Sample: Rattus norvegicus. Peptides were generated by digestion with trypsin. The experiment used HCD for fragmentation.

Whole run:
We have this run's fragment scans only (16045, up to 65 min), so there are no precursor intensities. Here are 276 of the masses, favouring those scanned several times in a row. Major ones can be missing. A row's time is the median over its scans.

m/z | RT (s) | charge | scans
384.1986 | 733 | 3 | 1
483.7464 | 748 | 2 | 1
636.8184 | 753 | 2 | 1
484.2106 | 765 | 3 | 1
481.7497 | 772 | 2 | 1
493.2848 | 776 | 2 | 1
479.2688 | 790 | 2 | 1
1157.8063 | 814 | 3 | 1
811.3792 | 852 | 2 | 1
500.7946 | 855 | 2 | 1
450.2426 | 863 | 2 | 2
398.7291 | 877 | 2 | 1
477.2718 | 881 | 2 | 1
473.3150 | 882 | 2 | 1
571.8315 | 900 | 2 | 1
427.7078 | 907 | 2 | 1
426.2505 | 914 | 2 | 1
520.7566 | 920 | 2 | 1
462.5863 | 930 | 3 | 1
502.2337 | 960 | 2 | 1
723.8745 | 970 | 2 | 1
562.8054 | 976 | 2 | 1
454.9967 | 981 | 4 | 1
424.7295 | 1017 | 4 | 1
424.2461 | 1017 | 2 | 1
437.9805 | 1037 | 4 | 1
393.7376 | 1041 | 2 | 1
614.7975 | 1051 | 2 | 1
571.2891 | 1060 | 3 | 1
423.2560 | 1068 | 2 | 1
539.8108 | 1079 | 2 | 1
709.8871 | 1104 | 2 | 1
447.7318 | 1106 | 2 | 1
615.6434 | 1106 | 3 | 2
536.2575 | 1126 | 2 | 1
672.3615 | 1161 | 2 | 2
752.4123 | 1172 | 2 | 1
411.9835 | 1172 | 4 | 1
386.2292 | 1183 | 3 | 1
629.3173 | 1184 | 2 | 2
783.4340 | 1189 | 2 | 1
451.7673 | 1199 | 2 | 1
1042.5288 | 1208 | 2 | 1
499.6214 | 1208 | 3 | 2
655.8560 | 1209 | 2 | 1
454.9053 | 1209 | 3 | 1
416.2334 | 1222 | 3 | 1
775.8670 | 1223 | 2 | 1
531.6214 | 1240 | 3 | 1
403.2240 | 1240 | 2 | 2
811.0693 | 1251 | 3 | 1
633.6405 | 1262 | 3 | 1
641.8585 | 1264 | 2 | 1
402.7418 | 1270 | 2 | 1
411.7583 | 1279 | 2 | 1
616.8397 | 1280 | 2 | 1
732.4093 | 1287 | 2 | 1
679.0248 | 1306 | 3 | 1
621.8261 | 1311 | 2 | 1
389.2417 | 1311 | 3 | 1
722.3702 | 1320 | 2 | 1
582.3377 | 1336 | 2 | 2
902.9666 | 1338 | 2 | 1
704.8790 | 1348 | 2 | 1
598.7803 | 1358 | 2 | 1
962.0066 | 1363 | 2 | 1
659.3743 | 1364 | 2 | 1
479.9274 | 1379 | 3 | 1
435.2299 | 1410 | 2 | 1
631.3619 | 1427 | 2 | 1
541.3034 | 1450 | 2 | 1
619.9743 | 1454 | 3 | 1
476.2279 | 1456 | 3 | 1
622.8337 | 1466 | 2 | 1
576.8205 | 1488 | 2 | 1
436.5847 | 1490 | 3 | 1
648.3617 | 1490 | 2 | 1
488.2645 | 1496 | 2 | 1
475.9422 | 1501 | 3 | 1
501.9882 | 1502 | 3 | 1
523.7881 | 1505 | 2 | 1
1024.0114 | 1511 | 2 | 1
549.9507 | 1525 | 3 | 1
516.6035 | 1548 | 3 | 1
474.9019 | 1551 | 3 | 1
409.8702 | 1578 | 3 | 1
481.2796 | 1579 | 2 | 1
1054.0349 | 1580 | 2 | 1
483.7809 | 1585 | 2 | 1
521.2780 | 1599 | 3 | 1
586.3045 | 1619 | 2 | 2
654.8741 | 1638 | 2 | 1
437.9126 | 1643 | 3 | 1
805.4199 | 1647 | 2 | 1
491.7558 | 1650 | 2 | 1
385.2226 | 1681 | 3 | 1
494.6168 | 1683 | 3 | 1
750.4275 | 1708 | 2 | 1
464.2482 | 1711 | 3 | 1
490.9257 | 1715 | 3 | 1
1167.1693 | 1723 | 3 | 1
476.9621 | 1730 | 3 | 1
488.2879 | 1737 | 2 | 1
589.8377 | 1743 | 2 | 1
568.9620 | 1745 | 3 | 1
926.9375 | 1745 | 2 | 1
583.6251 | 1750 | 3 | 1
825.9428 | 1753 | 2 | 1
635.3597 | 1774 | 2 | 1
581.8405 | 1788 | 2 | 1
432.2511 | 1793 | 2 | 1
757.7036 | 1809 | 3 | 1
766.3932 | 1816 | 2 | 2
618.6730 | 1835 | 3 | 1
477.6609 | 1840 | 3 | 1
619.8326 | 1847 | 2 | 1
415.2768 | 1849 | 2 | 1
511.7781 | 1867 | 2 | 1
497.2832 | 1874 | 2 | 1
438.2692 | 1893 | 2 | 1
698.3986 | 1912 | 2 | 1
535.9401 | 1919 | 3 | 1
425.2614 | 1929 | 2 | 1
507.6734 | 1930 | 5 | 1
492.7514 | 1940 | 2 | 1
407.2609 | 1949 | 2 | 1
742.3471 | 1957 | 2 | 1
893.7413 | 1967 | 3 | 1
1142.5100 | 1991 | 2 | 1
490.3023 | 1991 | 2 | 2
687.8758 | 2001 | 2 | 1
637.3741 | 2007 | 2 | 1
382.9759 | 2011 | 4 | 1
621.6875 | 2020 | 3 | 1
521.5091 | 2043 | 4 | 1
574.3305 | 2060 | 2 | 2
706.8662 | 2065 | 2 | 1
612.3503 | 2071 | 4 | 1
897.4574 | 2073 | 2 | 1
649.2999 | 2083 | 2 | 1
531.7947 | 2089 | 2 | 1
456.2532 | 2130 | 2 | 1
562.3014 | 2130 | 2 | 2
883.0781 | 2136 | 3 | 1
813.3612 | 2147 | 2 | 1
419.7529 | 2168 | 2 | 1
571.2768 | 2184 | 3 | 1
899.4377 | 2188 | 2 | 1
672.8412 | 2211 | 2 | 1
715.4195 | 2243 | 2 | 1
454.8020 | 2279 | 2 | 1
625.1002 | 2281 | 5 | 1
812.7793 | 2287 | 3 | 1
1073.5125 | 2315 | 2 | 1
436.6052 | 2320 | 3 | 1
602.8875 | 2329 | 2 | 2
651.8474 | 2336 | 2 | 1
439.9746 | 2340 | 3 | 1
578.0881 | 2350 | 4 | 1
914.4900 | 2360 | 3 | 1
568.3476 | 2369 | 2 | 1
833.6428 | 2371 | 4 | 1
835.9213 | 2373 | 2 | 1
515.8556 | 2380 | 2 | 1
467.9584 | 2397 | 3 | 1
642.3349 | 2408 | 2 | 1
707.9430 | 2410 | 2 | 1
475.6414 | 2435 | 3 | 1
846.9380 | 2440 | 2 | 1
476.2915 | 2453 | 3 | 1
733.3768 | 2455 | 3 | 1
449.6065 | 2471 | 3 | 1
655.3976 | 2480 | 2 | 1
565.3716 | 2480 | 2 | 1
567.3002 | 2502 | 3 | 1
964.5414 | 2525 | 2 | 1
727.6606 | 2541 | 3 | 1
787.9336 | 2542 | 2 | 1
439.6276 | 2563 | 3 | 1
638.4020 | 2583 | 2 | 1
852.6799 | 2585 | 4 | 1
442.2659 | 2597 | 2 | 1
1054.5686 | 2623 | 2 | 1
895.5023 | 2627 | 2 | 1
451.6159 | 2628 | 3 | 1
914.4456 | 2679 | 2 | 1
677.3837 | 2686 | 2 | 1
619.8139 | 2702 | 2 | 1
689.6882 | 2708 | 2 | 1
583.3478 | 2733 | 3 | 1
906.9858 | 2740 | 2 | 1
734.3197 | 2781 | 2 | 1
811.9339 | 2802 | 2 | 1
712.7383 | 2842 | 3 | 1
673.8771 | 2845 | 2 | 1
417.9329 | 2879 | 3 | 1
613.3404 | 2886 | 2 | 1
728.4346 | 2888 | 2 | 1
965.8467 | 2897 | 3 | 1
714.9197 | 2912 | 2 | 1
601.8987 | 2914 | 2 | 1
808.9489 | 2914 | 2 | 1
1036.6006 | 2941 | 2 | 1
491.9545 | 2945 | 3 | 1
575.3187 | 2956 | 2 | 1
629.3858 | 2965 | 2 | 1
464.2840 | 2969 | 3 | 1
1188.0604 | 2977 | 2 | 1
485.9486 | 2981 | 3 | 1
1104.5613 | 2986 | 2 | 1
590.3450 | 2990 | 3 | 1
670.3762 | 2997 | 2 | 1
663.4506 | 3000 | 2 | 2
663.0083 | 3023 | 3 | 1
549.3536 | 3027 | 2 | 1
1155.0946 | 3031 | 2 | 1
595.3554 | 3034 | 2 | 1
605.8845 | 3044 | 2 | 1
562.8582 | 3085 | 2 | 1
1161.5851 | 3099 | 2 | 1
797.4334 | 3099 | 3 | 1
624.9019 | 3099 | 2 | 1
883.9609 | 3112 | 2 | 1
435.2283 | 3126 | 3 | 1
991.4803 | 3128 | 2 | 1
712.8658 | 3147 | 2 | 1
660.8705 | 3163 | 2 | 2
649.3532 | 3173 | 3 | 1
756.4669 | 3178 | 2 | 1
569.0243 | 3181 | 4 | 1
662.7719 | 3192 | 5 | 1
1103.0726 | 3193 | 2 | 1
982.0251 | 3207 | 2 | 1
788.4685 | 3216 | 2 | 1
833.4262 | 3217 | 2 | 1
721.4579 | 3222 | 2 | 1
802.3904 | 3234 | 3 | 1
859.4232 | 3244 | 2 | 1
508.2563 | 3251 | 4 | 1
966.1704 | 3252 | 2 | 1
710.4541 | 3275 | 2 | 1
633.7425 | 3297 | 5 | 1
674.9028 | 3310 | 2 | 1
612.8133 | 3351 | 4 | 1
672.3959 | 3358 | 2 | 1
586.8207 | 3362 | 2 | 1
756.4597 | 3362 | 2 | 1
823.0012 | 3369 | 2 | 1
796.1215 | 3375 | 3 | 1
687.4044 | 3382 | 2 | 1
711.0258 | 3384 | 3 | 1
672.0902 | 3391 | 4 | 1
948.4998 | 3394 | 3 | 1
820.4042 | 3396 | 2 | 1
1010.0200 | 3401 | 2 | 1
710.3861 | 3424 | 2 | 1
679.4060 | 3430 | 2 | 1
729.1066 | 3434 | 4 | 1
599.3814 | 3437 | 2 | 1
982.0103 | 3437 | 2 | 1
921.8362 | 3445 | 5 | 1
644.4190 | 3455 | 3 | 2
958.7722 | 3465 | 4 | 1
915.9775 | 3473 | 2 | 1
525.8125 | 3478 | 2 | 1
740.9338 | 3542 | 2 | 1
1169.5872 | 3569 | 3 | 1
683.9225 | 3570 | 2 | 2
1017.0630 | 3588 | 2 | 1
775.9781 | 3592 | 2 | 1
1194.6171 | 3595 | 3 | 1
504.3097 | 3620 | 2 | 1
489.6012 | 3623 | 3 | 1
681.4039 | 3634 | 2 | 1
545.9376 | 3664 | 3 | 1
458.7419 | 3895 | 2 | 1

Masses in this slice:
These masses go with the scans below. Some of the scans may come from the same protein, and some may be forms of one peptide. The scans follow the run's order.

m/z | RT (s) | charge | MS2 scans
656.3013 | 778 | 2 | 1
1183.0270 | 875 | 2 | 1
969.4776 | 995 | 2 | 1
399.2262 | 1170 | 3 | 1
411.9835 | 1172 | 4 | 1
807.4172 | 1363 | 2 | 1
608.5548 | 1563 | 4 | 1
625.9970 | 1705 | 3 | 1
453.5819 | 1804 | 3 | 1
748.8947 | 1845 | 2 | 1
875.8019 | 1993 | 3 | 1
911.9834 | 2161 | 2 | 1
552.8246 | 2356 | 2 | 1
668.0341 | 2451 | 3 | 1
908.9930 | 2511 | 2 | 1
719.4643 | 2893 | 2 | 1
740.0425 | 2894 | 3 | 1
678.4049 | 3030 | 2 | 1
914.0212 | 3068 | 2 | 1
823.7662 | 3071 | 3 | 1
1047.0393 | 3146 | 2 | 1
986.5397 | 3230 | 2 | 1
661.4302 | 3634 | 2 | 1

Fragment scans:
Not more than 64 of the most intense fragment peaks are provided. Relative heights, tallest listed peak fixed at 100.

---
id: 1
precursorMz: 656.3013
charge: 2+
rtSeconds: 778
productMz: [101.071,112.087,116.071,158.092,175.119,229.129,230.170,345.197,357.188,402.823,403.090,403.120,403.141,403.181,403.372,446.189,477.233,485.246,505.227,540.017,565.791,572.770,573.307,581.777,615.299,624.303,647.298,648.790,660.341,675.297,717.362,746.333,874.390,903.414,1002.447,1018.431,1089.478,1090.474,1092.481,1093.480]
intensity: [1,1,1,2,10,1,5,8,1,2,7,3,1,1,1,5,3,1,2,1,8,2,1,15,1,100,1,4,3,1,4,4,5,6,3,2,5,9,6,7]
Fragment matches: 101.071 -> Q immonium; 112.087 -> R-NH3 immonium; 158.092 -> y1-NH3; 175.119 -> y1; 229.129 -> y2-NH3; 230.170 -> tag ion; 345.197 -> b1; 357.188 -> y3-NH3; 477.233 -> a2; 485.246 -> y4-NH3; 505.227 -> b2; 573.307 -> y5; 624.303 -> precursor-CH4SO++; 647.298 -> precursor-H2O++; 660.341 -> y6; 675.297 -> b4-CH4SO; 746.333 -> b5-CH4SO; 874.390 -> b6-CH4SO; 903.414 -> y8-CH4SO; 1002.447 -> b7-CH4SO
Possible peptides:
- [+229.1629]-DC[+57.0215]M[+15.9949]SAQQAR - 0.90
Source protein: Chchd8 protein (Coa4, A0A8I6GLA4)

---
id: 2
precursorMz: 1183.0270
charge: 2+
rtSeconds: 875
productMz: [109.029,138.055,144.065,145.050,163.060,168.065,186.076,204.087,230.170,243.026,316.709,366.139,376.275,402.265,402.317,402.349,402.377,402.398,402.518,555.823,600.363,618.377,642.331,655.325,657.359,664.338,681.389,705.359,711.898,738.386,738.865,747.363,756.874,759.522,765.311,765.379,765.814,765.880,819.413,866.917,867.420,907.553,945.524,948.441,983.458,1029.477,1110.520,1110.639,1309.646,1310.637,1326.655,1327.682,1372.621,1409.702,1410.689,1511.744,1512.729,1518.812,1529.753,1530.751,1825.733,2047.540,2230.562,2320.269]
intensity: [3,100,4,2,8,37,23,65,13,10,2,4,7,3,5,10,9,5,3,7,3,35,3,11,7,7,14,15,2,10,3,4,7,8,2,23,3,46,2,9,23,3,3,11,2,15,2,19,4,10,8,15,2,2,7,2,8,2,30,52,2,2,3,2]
Fragment matches: no ion series assigned
Possible peptides: unidentified

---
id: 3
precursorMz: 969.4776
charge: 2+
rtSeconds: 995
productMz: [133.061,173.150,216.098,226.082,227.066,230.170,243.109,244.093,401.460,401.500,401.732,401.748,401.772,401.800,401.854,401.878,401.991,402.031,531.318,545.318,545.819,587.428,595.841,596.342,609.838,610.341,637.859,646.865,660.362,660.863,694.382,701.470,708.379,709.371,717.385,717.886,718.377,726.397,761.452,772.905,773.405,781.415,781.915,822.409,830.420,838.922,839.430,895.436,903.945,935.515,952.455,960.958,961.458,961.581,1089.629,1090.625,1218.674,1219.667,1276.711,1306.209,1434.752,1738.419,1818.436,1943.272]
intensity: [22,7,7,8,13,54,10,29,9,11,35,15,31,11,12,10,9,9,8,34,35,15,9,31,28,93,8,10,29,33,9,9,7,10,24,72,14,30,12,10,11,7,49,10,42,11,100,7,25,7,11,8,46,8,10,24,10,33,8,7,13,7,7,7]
Fragment matches: 133.061 -> y1; 230.170 -> tag ion; 244.093 -> y2-H2O; 545.318 -> b6++; 545.819 -> b6++ 13C; 587.428 -> b1; 609.838 -> b7++; 660.362 -> b8++; 660.863 -> b8++ 13C; 701.470 -> b2; 708.379 -> b9-H2O++; 717.385 -> b9++; 772.905 -> b10-NH3++; 773.405 -> b10-NH3++ 13C; 781.415 -> b10++; 830.420 -> b11-NH3++; 838.922 -> b11++; 960.958 -> precursor-NH3++; 1089.629 -> b6; 1218.674 -> b7
Possible peptides:
- [+229.1629]-K[+229.1629]NTGTEETNQDEN - 0.90
Source protein: Guanylate cyclase soluble subunit beta-1 (Gucy1b1, P20595)

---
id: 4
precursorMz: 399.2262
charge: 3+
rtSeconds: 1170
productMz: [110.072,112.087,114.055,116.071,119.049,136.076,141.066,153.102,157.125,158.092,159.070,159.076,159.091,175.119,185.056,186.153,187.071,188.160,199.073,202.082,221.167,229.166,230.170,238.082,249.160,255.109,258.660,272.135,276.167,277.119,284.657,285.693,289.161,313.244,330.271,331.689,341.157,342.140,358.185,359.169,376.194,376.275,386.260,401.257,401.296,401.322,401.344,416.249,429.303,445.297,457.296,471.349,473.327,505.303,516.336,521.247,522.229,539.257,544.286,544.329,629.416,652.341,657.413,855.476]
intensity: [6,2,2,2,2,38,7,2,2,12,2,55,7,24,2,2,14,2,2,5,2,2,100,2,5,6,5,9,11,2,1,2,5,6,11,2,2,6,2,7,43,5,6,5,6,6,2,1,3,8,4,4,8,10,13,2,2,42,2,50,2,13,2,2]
Fragment matches: 112.087 -> R-NH3 immonium; 136.076 -> Y immonium; 158.092 -> y1-NH3; 159.076 -> a2; 175.119 -> y1; 187.071 -> b2; 202.082 -> internal SN; 230.170 -> tag ion; 272.135 -> y2-NH3; 289.161 -> y2; 358.185 -> y3-H2O; 359.169 -> y3-NH3; 376.194 -> y3; 429.303 -> internal AK[+229.1629]; 471.349 -> internal K[+229.1629]L; 505.303 -> y6++; 516.336 -> a3; 521.247 -> y4-H2O; 522.229 -> y4-NH3; 539.257 -> y4; 544.329 -> b3; 629.416 -> a4; 652.341 -> y5; 657.413 -> b4
Possible peptides:
- DAK[+229.1629]LYSNR - 0.99
Source protein: Stress-induced-phosphoprotein 1 (Stip1, O35814)

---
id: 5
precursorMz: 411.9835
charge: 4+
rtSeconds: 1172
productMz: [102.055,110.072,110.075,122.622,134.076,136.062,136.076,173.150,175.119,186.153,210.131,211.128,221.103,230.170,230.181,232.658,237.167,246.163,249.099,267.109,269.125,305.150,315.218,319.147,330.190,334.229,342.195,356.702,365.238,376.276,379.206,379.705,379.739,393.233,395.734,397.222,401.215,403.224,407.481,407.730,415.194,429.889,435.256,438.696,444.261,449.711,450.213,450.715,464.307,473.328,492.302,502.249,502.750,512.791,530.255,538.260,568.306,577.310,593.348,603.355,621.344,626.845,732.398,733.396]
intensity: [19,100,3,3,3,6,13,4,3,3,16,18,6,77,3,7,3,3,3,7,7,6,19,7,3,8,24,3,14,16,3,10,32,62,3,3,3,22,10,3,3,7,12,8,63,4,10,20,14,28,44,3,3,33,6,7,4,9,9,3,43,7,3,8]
Fragment matches: 102.055 -> E immonium; 110.072 -> H immonium; 136.076 -> Y immonium; 230.170 -> tag ion; 237.167 -> y2++; 249.099 -> internal EH-H2O; 267.109 -> internal EH; 315.218 -> y3++; 342.195 -> y6+++; 365.238 -> a1; 376.276 -> y1; 379.705 -> b4++; 379.739 -> y4++; 393.233 -> b1; 407.481 -> precursor-H2O++++; 407.730 -> precursor-NH3++++; 415.194 -> internal EER; 435.256 -> y5-H2O++; 444.261 -> y5++; 464.307 -> a2; 473.328 -> y2; 492.302 -> b2; 512.791 -> y6++; 568.306 -> y7-H2O++; 577.310 -> y7++; 593.348 -> a3; 621.344 -> b3; 626.845 -> y8++
Possible peptides:
- [+229.1629]-YVEHEERPK[+229.1629] - 0.99
Source protein: Heat shock 70 kDa protein 4L (Hspa4l, F7F2F3)

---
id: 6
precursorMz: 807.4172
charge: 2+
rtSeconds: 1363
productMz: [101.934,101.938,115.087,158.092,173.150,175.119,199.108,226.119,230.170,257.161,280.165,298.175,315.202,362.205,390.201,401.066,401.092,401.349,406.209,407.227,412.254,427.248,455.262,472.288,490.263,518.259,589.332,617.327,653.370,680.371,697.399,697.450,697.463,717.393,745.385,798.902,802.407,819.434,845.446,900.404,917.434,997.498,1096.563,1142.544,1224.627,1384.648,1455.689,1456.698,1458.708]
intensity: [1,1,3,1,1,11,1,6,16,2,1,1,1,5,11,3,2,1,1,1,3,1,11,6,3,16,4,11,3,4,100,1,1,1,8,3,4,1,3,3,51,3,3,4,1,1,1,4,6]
Fragment matches: 158.092 -> y1-NH3; 175.119 -> y1; 199.108 -> internal PT; 226.119 -> internal PQ; 230.170 -> tag ion; 257.161 -> y2-NH3; 280.165 -> internal PTV-H2O; 298.175 -> internal PTV; 362.205 -> a1; 390.201 -> b1; 455.262 -> y4-NH3; 472.288 -> y4; 490.263 -> a2; 518.259 -> b2; 589.332 -> a3; 617.327 -> b3; 680.371 -> y6-NH3; 697.399 -> y6; 717.393 -> a4; 745.385 -> b4; 798.902 -> precursor-NH3++; 802.407 -> b5; 900.404 -> b6-NH3; 917.434 -> b6; 997.498 -> y9; 1096.563 -> y10; 1142.544 -> b8; 1224.627 -> y11
Possible peptides:
- [+229.1629]-C[+57.0215]QVQGDPQPTVR - 0.99
Source protein: Roundabout guidance receptor 2 (Robo2, A0ABK0LCL0)

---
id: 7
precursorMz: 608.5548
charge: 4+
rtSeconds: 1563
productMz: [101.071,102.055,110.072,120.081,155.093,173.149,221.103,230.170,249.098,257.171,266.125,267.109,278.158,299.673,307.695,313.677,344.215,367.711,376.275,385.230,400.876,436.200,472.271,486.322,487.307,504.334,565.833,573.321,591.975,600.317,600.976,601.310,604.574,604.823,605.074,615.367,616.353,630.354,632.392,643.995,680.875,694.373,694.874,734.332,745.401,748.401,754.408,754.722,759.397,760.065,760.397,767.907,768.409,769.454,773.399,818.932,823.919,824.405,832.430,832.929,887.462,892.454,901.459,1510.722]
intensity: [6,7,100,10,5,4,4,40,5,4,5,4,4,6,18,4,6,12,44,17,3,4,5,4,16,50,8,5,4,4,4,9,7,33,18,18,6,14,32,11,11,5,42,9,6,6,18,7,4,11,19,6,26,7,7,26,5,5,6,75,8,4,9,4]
Fragment matches: 102.055 -> E immonium; 110.072 -> H immonium; 230.170 -> tag ion; 257.171 -> y2++; 376.275 -> y1; 436.200 -> b6++; 734.332 -> b5
Possible peptides:
- [+229.1629]-ADGTC[+57.0215]HVTTASLDGESSHK[+229.1629] - 0.60
Source protein: Phospholipid-transporting ATPase (Atp11a, D4A7K5), if the peptide is right

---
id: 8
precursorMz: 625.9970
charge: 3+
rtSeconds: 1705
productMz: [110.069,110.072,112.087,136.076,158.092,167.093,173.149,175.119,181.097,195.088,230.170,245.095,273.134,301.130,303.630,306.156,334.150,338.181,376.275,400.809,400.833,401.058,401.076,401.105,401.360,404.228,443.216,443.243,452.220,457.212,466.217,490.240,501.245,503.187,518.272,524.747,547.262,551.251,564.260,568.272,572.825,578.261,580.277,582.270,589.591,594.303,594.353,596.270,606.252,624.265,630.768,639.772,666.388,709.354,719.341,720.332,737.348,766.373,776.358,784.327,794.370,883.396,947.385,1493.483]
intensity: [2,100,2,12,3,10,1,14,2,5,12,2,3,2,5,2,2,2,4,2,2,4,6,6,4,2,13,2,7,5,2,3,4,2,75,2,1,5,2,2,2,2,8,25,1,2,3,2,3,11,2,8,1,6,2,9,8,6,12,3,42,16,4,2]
Fragment matches: no ion series assigned
Possible peptides: no confident match

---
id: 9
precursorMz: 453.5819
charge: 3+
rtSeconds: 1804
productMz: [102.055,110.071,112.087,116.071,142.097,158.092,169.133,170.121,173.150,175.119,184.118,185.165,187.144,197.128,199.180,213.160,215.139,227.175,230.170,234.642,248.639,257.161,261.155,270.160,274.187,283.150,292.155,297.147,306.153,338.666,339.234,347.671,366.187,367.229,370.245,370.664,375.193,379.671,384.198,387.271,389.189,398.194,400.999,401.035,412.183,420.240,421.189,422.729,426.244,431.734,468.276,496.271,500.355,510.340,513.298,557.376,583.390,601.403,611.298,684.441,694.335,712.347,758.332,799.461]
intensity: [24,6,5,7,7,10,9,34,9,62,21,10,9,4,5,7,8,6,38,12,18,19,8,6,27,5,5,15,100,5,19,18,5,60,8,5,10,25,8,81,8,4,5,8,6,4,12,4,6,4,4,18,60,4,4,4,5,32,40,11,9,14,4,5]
Fragment matches: 102.055 -> E immonium; 110.071 -> H immonium; 112.087 -> R-NH3 immonium; 158.092 -> y1-NH3; 175.119 -> y1; 184.118 -> b1++; 185.165 -> internal LV-CO; 187.144 -> internal TL-CO; 197.128 -> internal TL-H2O; 199.180 -> internal LL-CO; 213.160 -> internal LV; 215.139 -> internal TL; 227.175 -> internal LL; 230.170 -> tag ion; 248.639 -> b2++; 257.161 -> y2-NH3; 274.187 -> y2; 297.147 -> b3-H2O++; 306.153 -> b3++; 339.234 -> a1; 367.229 -> b1; 370.245 -> y3-NH3; 370.664 -> b4-H2O++; 379.671 -> b4++; 387.271 -> y3; 421.189 -> b5-H2O++; 468.276 -> a2; 496.271 -> b2; 500.355 -> y4; 583.390 -> y5-H2O; 601.403 -> y5; 611.298 -> b3; 684.441 -> y6-CH4SO; 694.335 -> b4-CH4SO; 758.332 -> b4; 799.461 -> y7-CH4SO
Possible peptides:
- [+229.1629]-HEDM[+15.9949]TLLVR - 0.99
Source protein: TGF-beta activated kinase 1/MAP3K7 binding protein 1 (Tab1, A0A0U1RRU5)

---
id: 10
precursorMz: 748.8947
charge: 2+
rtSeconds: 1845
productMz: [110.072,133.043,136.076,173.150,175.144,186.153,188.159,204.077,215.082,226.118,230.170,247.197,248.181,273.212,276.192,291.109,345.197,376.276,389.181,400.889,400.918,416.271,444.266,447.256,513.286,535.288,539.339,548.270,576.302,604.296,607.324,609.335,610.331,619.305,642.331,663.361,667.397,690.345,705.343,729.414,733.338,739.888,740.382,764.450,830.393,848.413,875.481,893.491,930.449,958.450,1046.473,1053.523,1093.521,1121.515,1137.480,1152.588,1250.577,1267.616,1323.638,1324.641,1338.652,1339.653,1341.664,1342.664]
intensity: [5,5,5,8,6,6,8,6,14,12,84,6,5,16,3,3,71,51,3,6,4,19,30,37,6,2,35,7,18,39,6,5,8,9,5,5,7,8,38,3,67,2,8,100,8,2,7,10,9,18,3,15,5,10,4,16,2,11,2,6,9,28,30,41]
Fragment matches: 133.043 -> C(cam) immonium; 136.076 -> Y immonium; 226.118 -> internal PQ; 230.170 -> tag ion; 345.197 -> b1; 376.276 -> y1; 389.181 -> internal PQY; 416.271 -> a2; 444.266 -> b2; 539.339 -> y2; 576.302 -> a3; 604.296 -> b3; 667.397 -> y3; 705.343 -> a4; 733.338 -> b4; 739.888 -> precursor-H2O++; 740.382 -> precursor-NH3++; 764.450 -> y4; 830.393 -> b5; 875.481 -> y5-H2O; 893.491 -> y5; 930.449 -> a6; 958.450 -> b6; 1053.523 -> y6; 1093.521 -> a7; 1121.515 -> b7; 1152.588 -> y7
Possible peptides:
- [+229.1629]-DVC[+57.0215]EPQYK[+229.1629] - 0.99
Source protein: C-C motif chemokine receptor 6 (Ccr6, Q5BK58)

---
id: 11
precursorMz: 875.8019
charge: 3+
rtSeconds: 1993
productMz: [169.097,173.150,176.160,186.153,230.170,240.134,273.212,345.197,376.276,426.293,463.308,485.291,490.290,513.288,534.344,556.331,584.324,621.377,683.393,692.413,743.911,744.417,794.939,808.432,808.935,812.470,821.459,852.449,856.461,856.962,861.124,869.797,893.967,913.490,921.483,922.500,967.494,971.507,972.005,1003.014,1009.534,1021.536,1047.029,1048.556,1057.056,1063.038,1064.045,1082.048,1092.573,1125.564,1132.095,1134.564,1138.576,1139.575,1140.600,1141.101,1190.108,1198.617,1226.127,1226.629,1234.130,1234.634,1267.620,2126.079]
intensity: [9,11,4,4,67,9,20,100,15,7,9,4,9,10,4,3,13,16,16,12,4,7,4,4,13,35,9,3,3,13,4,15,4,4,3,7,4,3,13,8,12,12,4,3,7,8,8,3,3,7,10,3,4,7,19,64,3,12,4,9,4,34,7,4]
Fragment matches: 169.097 -> internal PA; 230.170 -> tag ion; 240.134 -> internal PAA; 345.197 -> b1; 376.276 -> y1; 463.308 -> y2; 485.291 -> a3; 513.288 -> b3; 534.344 -> y3; 556.331 -> a4; 584.324 -> b4; 621.377 -> y4; 683.393 -> b5; 692.413 -> y5; 743.911 -> b10++; 744.417 -> b10++ 13C; 808.432 -> b11++; 808.935 -> b11++ 13C; 821.459 -> y6; 856.461 -> y12++; 856.962 -> y12++ 13C; 869.797 -> precursor-NH3+++; 893.967 -> b13-NH3++; 913.490 -> b7; 922.500 -> y7; 971.507 -> y14++; 972.005 -> y14++ 13C; 1009.534 -> y8; 1132.095 -> y18-NH3++; 1138.576 -> y9; 1139.575 -> y9 13C; 1140.600 -> y18++; 1141.101 -> y18++ 13C; 1267.620 -> y10
Possible peptides:
- [+229.1629]-DPAAVTESK[+229.1629]EESTEASASK[+229.1629] selected as M+1 - 0.99
Source protein: Histocompatibility 13 (Predicted), isoform CRA_d (Hm13, A6KHP9)

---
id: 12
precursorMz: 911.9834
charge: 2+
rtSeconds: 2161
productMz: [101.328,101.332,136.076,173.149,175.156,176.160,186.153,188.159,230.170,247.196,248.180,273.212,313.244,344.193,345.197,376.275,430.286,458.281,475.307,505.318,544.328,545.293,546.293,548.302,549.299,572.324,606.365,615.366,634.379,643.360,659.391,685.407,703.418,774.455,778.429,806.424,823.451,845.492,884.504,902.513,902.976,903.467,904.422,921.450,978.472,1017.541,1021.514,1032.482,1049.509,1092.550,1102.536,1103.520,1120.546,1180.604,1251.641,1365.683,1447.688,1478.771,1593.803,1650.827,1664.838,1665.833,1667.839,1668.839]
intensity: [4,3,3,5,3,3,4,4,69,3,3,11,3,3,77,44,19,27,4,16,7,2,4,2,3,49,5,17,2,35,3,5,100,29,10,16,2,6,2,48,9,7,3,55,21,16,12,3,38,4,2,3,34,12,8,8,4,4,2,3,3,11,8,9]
Fragment matches: 136.076 -> Y immonium; 230.170 -> tag ion; 345.197 -> b1; 376.275 -> y1; 430.286 -> a2; 458.281 -> b2; 505.318 -> y2; 544.328 -> a3; 572.324 -> b3; 606.365 -> y3; 615.366 -> a4; 643.360 -> b4; 685.407 -> y4-H2O; 703.418 -> y4; 774.455 -> y5; 778.429 -> a5; 806.424 -> b5; 845.492 -> y6; 884.504 -> y7-H2O; 902.513 -> y7; 902.976 -> precursor-H2O++; 903.467 -> precursor-NH3++; 904.422 -> b6-NH3; 921.450 -> b6; 978.472 -> b7; 1017.541 -> y8; 1021.514 -> a8; 1032.482 -> b8-NH3; 1049.509 -> b8; 1092.550 -> a9; 1102.536 -> b9-H2O; 1103.520 -> b9-NH3; 1120.546 -> b9; 1180.604 -> y9; 1251.641 -> y10; 1365.683 -> y11; 1447.688 -> b12; 1478.771 -> y12
Possible peptides:
- [+229.1629]-DINAYN[+0.9840]GAAPTEK[+229.1629] - 0.99
Source protein: Peroxiredoxin-6 (Prdx6, O35244)

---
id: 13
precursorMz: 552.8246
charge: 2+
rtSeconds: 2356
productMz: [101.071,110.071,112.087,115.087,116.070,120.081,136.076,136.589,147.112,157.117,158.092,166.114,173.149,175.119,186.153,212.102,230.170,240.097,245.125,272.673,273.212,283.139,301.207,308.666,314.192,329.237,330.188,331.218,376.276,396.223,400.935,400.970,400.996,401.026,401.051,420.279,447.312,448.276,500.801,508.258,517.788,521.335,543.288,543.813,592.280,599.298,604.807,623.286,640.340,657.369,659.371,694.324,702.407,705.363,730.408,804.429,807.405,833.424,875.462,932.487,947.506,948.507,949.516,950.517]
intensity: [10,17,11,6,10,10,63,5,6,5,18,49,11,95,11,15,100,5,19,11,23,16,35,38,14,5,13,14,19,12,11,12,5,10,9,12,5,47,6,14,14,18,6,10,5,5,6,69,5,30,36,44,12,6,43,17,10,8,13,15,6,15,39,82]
Fragment matches: 112.087 -> R-NH3 immonium; 120.081 -> F immonium; 158.092 -> y1-NH3; 175.119 -> y1; 230.170 -> tag ion; 245.125 -> y2-NH3; 273.212 -> a1; 283.139 -> internal PNA; 301.207 -> b1; 396.223 -> internal PNAL; 420.279 -> a2; 448.276 -> b2; 543.288 -> y5-NH3; 543.813 -> precursor-H2O++; 640.340 -> y6-NH3; 657.369 -> y6; 659.371 -> b4; 730.408 -> b5; 804.429 -> y7
Possible peptides:
- [+229.1629]-AFPNALSR - 0.75
Source protein: Tubulin gamma complex component 3 (Tubgcp3, A0A8I6GLP6), if the peptide is right

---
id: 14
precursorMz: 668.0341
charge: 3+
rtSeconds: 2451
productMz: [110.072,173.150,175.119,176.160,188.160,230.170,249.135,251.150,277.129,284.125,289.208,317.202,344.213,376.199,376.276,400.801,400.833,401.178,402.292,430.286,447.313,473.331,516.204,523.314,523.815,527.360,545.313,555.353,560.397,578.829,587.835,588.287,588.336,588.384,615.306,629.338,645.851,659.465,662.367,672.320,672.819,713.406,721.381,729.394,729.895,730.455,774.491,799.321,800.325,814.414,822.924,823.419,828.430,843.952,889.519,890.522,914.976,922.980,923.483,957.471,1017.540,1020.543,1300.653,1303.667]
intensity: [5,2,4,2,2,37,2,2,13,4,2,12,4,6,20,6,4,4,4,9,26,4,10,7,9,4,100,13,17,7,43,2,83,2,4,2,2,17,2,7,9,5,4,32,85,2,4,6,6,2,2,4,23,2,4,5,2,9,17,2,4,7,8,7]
Fragment matches: 230.170 -> tag ion; 284.125 -> internal DPA; 289.208 -> a1; 317.202 -> b1; 376.276 -> y1; 401.178 -> internal DER; 402.292 -> a2; 430.286 -> b2; 447.313 -> y2; 516.204 -> internal DERD; 523.314 -> y7++; 523.815 -> y7++ 13C; 545.313 -> b3; 560.397 -> y3; 578.829 -> y8-H2O++; 587.835 -> y8++; 659.465 -> y4; 672.320 -> b10++; 672.819 -> b10++ 13C; 713.406 -> b5; 729.394 -> y11++; 774.491 -> y5; 828.430 -> b6; 889.519 -> y6; 957.471 -> b7
Possible peptides:
- [+229.1629]-SLDPADERDDVLAK[+229.1629] - 0.99
Source protein: GATA zinc finger domain containing 2B (Gatad2b, A0A0G2JZR6)

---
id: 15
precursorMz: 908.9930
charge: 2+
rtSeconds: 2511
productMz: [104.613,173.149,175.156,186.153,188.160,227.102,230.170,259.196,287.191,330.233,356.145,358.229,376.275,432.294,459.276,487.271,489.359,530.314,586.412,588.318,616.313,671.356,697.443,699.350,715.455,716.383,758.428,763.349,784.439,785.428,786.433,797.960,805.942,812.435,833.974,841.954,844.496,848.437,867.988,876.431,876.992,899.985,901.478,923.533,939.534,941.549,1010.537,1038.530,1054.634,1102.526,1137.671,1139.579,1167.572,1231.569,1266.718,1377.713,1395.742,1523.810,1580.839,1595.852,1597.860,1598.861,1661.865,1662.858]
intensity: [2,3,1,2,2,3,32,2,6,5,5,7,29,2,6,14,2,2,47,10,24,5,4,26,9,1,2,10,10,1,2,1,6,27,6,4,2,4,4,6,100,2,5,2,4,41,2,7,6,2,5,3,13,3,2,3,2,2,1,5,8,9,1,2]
Fragment matches: 227.102 -> internal PE; 230.170 -> tag ion; 259.196 -> a1; 287.191 -> b1; 330.233 -> a2; 356.145 -> internal PEE; 358.229 -> b2; 376.275 -> y1; 459.276 -> a3; 487.271 -> b3; 489.359 -> y2; 586.412 -> y3; 588.318 -> a4; 616.313 -> b4; 697.443 -> y4-H2O; 699.350 -> b5-CH4SO; 715.455 -> y4; 763.349 -> b5; 812.435 -> b6-CH4SO; 844.496 -> y5; 848.437 -> a6; 876.431 -> b6; 876.992 -> precursor-CH4SO++; 899.985 -> precursor-H2O++; 923.533 -> y6-H2O; 941.549 -> y6; 1038.530 -> b8-CH4SO; 1054.634 -> y7; 1102.526 -> b8; 1137.671 -> y8-CH4SO; 1167.572 -> b9-CH4SO; 1231.569 -> b9; 1266.718 -> y9-CH4SO; 1377.713 -> b11-CH4SO
Possible peptides:
- [+229.1629]-GAEEM[+15.9949]LPEEPLK[+229.1629] - 0.99
Source protein: Endoplasmic reticulum aminopeptidase 1 (Erap1, Q9JJ22)

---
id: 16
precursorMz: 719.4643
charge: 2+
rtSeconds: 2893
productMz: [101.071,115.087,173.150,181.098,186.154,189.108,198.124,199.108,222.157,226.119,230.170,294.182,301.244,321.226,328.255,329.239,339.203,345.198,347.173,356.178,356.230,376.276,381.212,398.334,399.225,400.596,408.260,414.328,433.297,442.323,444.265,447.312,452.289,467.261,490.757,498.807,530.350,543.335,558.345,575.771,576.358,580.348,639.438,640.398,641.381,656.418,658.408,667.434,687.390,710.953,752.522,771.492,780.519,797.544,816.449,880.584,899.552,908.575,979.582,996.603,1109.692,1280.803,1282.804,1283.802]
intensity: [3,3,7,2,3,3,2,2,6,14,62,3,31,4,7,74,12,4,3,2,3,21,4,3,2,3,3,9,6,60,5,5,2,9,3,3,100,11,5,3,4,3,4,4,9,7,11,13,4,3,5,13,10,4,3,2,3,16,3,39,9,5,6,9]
Fragment matches: 101.071 -> Q immonium; 198.124 -> internal PQ-CO; 226.119 -> internal PQ; 230.170 -> tag ion; 301.244 -> a1; 329.239 -> b1; 339.203 -> internal LPQ; 376.276 -> y1; 414.328 -> a2; 433.297 -> y2; 442.323 -> b2; 452.289 -> internal LPQL; 467.261 -> internal PQLQ; 498.807 -> y7++; 530.350 -> y3; 639.438 -> a4; 640.398 -> y4-H2O; 641.381 -> y4-NH3; 658.408 -> y4; 667.434 -> b4; 710.953 -> precursor-NH3++; 752.522 -> a5; 771.492 -> y5; 780.519 -> b5; 880.584 -> a6; 899.552 -> y6; 908.575 -> b6; 979.582 -> y7-NH3; 996.603 -> y7; 1109.692 -> y8
Possible peptides:
- [+229.1629]-VLPQLQPGK[+229.1629] - 0.99
Source protein: Guanylate cyclase soluble subunit beta-1 (Gucy1b1, P20595)

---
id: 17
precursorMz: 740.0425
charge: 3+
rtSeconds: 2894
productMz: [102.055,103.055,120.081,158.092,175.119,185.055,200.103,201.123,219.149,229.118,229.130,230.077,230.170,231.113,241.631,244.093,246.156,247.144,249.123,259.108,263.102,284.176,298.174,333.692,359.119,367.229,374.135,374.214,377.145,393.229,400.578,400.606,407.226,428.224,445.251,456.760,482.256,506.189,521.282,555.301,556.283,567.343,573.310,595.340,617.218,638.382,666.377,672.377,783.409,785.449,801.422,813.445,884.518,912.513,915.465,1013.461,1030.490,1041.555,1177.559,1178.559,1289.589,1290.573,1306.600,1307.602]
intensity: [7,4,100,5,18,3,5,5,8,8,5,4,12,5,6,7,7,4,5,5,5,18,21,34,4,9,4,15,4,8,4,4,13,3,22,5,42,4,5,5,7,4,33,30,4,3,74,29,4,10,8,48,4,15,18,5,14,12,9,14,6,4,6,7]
Fragment matches: 102.055 -> E immonium; 120.081 -> F immonium; 158.092 -> y1-NH3; 175.119 -> y1; 200.103 -> internal QA; 201.123 -> internal DI-CO; 219.149 -> internal FV-CO; 229.118 -> internal DI; 229.130 -> y2-NH3; 230.077 -> internal DN; 230.170 -> tag ion; 241.631 -> b2++; 244.093 -> internal NE; 246.156 -> y2; 247.144 -> internal FV; 263.102 -> internal FD; 298.174 -> b3++; 333.692 -> b4++; 359.119 -> internal DNE; 367.229 -> b1; 374.214 -> y4; 377.145 -> internal FDN; 407.226 -> b5++; 428.224 -> y5-NH3; 445.251 -> y5; 456.760 -> b6++; 482.256 -> b2; 506.189 -> internal EFDN; 521.282 -> b7++; 556.283 -> y6-NH3; 567.343 -> a3; 573.310 -> y6; 595.340 -> b3; 638.382 -> a4; 666.377 -> b4; 672.377 -> y7; 783.409 -> y8-H2O; 785.449 -> a5; 801.422 -> y8; 813.445 -> b5; 884.518 -> a6; 912.513 -> b6; 915.465 -> y9; 1013.461 -> y10-NH3; 1030.490 -> y10; 1041.555 -> b7; 1177.559 -> y11; 1306.600 -> y12; 1307.602 -> y12 13C
Possible peptides:
- [+229.1629]-HDIAFVEFDNEVQAGAAR - 0.99
Source protein: U1 small nuclear ribonucleoprotein A (Snrpa, A0A9K3Y6T2)

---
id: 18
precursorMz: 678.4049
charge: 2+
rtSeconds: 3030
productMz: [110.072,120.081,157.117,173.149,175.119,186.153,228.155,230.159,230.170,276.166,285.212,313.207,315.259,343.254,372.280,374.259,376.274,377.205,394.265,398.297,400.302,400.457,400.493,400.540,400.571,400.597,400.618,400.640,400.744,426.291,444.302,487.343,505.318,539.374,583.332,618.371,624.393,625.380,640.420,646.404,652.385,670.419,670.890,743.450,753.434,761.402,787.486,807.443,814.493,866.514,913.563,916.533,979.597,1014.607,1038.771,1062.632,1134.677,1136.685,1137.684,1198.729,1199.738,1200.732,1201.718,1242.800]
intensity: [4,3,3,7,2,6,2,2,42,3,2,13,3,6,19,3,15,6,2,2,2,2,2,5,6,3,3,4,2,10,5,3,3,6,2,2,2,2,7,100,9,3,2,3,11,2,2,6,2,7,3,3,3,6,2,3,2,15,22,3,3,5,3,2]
Fragment matches: 120.081 -> F immonium; 230.170 -> tag ion; 376.274 -> y1; 377.205 -> b1; 426.291 -> b2-CH4SO; 505.318 -> y2; 539.374 -> b3-CH4SO; 640.420 -> b4-CH4SO; 646.404 -> precursor-CH4SO++; 652.385 -> y3; 753.434 -> y4; 787.486 -> b5-CH4SO; 866.514 -> y5; 916.533 -> b6-CH4SO; 979.597 -> y6
Possible peptides:
- [+229.1629]-M[+15.9949]ILTFEK[+229.1629] - 0.90
Source protein: Beta-catenin-like protein 1 (Ctnnbl1, Q4V8K2)

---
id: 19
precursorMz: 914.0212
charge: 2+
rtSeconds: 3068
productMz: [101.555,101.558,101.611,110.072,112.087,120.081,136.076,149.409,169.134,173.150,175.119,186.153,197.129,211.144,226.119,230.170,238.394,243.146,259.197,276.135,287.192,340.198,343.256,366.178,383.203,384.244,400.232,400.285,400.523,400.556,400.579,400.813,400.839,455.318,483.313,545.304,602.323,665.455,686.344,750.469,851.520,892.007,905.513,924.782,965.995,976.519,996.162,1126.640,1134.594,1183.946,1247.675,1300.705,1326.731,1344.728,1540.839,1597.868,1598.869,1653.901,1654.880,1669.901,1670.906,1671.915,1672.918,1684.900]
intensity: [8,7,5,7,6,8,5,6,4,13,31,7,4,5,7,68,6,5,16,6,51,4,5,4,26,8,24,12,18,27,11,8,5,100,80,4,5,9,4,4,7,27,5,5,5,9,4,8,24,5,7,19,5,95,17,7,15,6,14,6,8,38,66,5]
Fragment matches: 112.087 -> R-NH3 immonium; 120.081 -> F immonium; 169.134 -> internal PV-CO; 175.119 -> y1; 197.129 -> internal PV; 211.144 -> internal PL; 226.119 -> internal PQ; 230.170 -> tag ion; 259.197 -> a1; 276.135 -> internal FQ; 287.192 -> b1; 383.203 -> y3-NH3; 384.244 -> b2; 400.232 -> y3; 455.318 -> a3; 483.313 -> b3; 602.323 -> y5; 750.469 -> b6; 851.520 -> b7; 905.513 -> precursor-NH3++; 976.519 -> y8; 1126.640 -> b9; 1134.594 -> y10; 1247.675 -> y11; 1344.728 -> y12; 1540.839 -> y14
Possible peptides:
- [+229.1629]-GPVPLGTFQVTTPQR - 0.99
Source protein: Delta(14)-sterol reductase LBR (AABR07021955.1, A0A0G2JU83)

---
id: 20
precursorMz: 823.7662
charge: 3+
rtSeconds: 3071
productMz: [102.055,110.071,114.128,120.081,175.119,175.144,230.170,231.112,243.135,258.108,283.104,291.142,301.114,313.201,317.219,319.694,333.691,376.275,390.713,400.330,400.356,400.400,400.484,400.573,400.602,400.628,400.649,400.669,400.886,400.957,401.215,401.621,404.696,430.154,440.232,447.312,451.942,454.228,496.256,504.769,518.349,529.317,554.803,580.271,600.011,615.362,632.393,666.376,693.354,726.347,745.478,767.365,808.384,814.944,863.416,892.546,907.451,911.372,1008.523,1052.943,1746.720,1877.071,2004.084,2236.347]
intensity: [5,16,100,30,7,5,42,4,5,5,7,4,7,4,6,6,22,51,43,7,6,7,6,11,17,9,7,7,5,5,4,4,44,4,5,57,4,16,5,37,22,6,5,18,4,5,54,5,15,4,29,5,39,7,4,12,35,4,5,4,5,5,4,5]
Fragment matches: no ion series assigned
Possible peptides: unassigned

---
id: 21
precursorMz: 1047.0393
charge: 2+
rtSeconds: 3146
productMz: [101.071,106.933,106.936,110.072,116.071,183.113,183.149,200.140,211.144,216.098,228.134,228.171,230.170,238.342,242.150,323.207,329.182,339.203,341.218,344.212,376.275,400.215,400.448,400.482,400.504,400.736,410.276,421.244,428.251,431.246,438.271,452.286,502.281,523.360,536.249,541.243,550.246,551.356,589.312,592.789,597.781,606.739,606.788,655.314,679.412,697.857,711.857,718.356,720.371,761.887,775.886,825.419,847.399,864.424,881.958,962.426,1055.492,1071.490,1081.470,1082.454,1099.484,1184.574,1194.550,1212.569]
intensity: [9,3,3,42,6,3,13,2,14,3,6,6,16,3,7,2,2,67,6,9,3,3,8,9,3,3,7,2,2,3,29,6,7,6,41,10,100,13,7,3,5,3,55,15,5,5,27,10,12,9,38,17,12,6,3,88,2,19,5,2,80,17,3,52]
Fragment matches: 101.071 -> Q immonium; 110.072 -> H immonium; 116.071 -> y1; 183.149 -> internal LP-CO; 200.140 -> internal QV-CO; 211.144 -> internal LP; 216.098 -> internal QS; 228.134 -> internal QV; 230.170 -> tag ion; 242.150 -> internal LQ; 329.182 -> internal LQS; 339.203 -> internal PLQ; 341.218 -> internal LQV; 344.212 -> b1; 428.251 -> internal VLQS; 431.246 -> b2; 438.271 -> internal PLQV; 452.286 -> internal LPLQ; 502.281 -> b3; 541.243 -> b8-H2O++; 550.246 -> b8++; 551.356 -> internal PLQVL; 589.312 -> b4; 597.781 -> b9-H2O++; 606.788 -> b9++; 655.314 -> b10++; 679.412 -> internal PLQVLQ; 711.857 -> b11++; 718.356 -> b5; 775.886 -> b12++; 825.419 -> b13++; 847.399 -> b6; 881.958 -> b14++; 962.426 -> b7; 1071.490 -> a8; 1081.470 -> b8-H2O; 1082.454 -> b8-NH3; 1099.484 -> b8; 1184.574 -> a9; 1194.550 -> b9-H2O; 1212.569 -> b9
Possible peptides:
- [+229.1629]-NSASEEDHLPLQVLQSP - 0.99
Source protein: Transient receptor potential cation channel subfamily V member 2 (Trpv2, Q9WUD2)

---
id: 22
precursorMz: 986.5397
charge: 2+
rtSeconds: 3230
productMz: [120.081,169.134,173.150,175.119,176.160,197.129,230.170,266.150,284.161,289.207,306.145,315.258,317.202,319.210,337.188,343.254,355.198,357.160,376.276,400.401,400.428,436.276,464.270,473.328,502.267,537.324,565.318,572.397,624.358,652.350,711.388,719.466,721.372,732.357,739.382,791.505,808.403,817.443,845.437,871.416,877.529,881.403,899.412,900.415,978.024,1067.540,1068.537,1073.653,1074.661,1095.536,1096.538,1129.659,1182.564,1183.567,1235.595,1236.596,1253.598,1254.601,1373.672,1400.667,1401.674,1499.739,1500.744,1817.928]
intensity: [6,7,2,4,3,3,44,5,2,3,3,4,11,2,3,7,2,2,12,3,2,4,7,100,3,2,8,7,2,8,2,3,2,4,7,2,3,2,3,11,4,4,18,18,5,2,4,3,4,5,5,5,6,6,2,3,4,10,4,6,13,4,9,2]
Fragment matches: 120.081 -> F immonium; 169.134 -> internal PV-CO; 197.129 -> internal PV; 230.170 -> tag ion; 266.150 -> internal PVS-H2O; 284.161 -> internal PVS; 289.207 -> a1; 306.145 -> internal SAF; 317.202 -> b1; 355.198 -> internal PVSA; 357.160 -> internal C[+57.0215]PV; 376.276 -> y1; 436.276 -> a2; 464.270 -> b2; 473.328 -> y2; 502.267 -> internal PVSAF; 565.318 -> b3; 572.397 -> y3; 624.358 -> a4; 652.350 -> b4; 711.388 -> a5; 719.466 -> y4; 721.372 -> b5-H2O; 739.382 -> b5; 871.416 -> a6; 877.529 -> y6; 881.403 -> b6-H2O; 899.412 -> b6; 900.415 -> b6 13C; 978.024 -> precursor-NH3++; 1067.540 -> a8; 1073.653 -> y8; 1074.661 -> y8 13C; 1095.536 -> b8; 1096.538 -> b8 13C; 1182.564 -> b9; 1183.567 -> b9 13C; 1235.595 -> b10-H2O; 1253.598 -> b10; 1400.667 -> b11; 1499.739 -> b12
Possible peptides:
- [+229.1629]-SFTSSC[+57.0215]PVSAFVPK[+229.1629] - 0.99
Source protein: Oxaloacetate tautomerase FAHD1, mitochondrial (Fahd1, Q6AYQ8)

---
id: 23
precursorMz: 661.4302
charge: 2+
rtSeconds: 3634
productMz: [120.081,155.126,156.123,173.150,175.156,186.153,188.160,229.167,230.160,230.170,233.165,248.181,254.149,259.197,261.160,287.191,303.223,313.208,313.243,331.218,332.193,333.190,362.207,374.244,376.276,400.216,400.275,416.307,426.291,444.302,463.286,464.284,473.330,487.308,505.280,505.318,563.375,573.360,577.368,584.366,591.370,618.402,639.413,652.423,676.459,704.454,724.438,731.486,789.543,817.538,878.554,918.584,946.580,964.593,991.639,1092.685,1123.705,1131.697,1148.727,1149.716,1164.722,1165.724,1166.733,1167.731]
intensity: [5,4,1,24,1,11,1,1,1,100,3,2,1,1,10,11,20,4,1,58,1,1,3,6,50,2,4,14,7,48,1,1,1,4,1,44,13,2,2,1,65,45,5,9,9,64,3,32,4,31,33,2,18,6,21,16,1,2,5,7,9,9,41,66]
Fragment matches: 120.081 -> F immonium; 230.170 -> tag ion; 233.165 -> internal LF-CO; 261.160 -> internal LF; 303.223 -> a1; 331.218 -> b1; 374.244 -> internal LFL; 376.276 -> y1; 416.307 -> a2; 426.291 -> b2-H2O; 444.302 -> b2; 487.308 -> y2-H2O; 505.318 -> y2; 563.375 -> a3; 573.360 -> b3-H2O; 591.370 -> b3; 618.402 -> y3; 652.423 -> precursor-H2O++; 676.459 -> a4; 704.454 -> b4; 731.486 -> y4; 789.543 -> a5; 817.538 -> b5; 878.554 -> y5; 918.584 -> a6; 946.580 -> b6; 991.639 -> y6
Possible peptides:
- [+229.1629]-TLFLIEK[+229.1629] - 0.65
- [+229.1629]-TIFLLEK[+229.1629] - 0.35
Mass alone cannot separate the I and L versions.
Source protein: Interferon-induced GTP-binding protein Mx2 (Mx2, P18589) (or a close relative)

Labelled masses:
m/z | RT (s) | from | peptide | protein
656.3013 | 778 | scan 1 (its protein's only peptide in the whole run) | [+229.1629]-DC[+57.0215]M[+15.9949]SAQQAR | Coa4 (rests on one peptide)
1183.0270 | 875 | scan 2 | unknown | -
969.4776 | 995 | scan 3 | [+229.1629]-K[+229.1629]NTGTEETNQDEN | Gucy1b1
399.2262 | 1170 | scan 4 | DAK[+229.1629]LYSNR | Stip1
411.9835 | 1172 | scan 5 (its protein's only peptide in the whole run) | [+229.1629]-YVEHEERPK[+229.1629] | Hspa4l (rests on one peptide)
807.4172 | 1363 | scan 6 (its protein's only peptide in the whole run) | [+229.1629]-C[+57.0215]QVQGDPQPTVR | Robo2 (rests on one peptide)
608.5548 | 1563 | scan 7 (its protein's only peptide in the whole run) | [+229.1629]-ADGTC[+57.0215]HVTTASLDGESSHK[+229.1629] (uncertain) | Atp11a, if the peptide is right (rests on one peptide)
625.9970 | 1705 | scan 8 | unknown | -
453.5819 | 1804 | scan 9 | [+229.1629]-HEDM[+15.9949]TLLVR | Tab1
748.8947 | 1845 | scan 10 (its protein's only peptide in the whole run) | [+229.1629]-DVC[+57.0215]EPQYK[+229.1629] | Ccr6 (rests on one peptide)
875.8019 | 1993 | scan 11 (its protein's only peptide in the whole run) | [+229.1629]-DPAAVTESK[+229.1629]EESTEASASK[+229.1629] selected as M+1 | Hm13 (rests on one peptide)
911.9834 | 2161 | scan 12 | [+229.1629]-DINAYN[+0.9840]GAAPTEK[+229.1629] | Prdx6
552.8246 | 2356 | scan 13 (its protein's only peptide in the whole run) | [+229.1629]-AFPNALSR (uncertain) | Tubgcp3, if the peptide is right (rests on one peptide)
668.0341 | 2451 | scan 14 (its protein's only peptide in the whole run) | [+229.1629]-SLDPADERDDVLAK[+229.1629] | Gatad2b (rests on one peptide)
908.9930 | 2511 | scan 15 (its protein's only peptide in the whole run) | [+229.1629]-GAEEM[+15.9949]LPEEPLK[+229.1629] | Erap1 (rests on one peptide)
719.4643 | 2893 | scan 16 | [+229.1629]-VLPQLQPGK[+229.1629] | Gucy1b1
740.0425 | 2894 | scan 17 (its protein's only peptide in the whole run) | [+229.1629]-HDIAFVEFDNEVQAGAAR | Snrpa (rests on one peptide)
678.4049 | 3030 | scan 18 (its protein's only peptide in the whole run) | [+229.1629]-M[+15.9949]ILTFEK[+229.1629] | Ctnnbl1 (rests on one peptide)
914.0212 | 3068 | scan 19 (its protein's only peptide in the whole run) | [+229.1629]-GPVPLGTFQVTTPQR | Delta(14)-sterol reductase LBR (A0A0G2JU83) (rests on one peptide)
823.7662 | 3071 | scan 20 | unknown | -
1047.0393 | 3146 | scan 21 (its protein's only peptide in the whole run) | [+229.1629]-NSASEEDHLPLQVLQSP | Trpv2 (rests on one peptide)
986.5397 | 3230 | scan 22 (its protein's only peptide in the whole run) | [+229.1629]-SFTSSC[+57.0215]PVSAFVPK[+229.1629] | Fahd1 (rests on one peptide)
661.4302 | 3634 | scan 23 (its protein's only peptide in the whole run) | [+229.1629]-TLFLIEK[+229.1629] (I or L uncertain) | Mx2 (or a close relative) (rests on one peptide)

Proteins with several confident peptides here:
- Scans 3 and 16: 2 peptides of Guanylate cyclase soluble subunit beta-1 (Gucy1b1, P20595). These scans cover residues 239-247 and 607-619 of its 619 residues.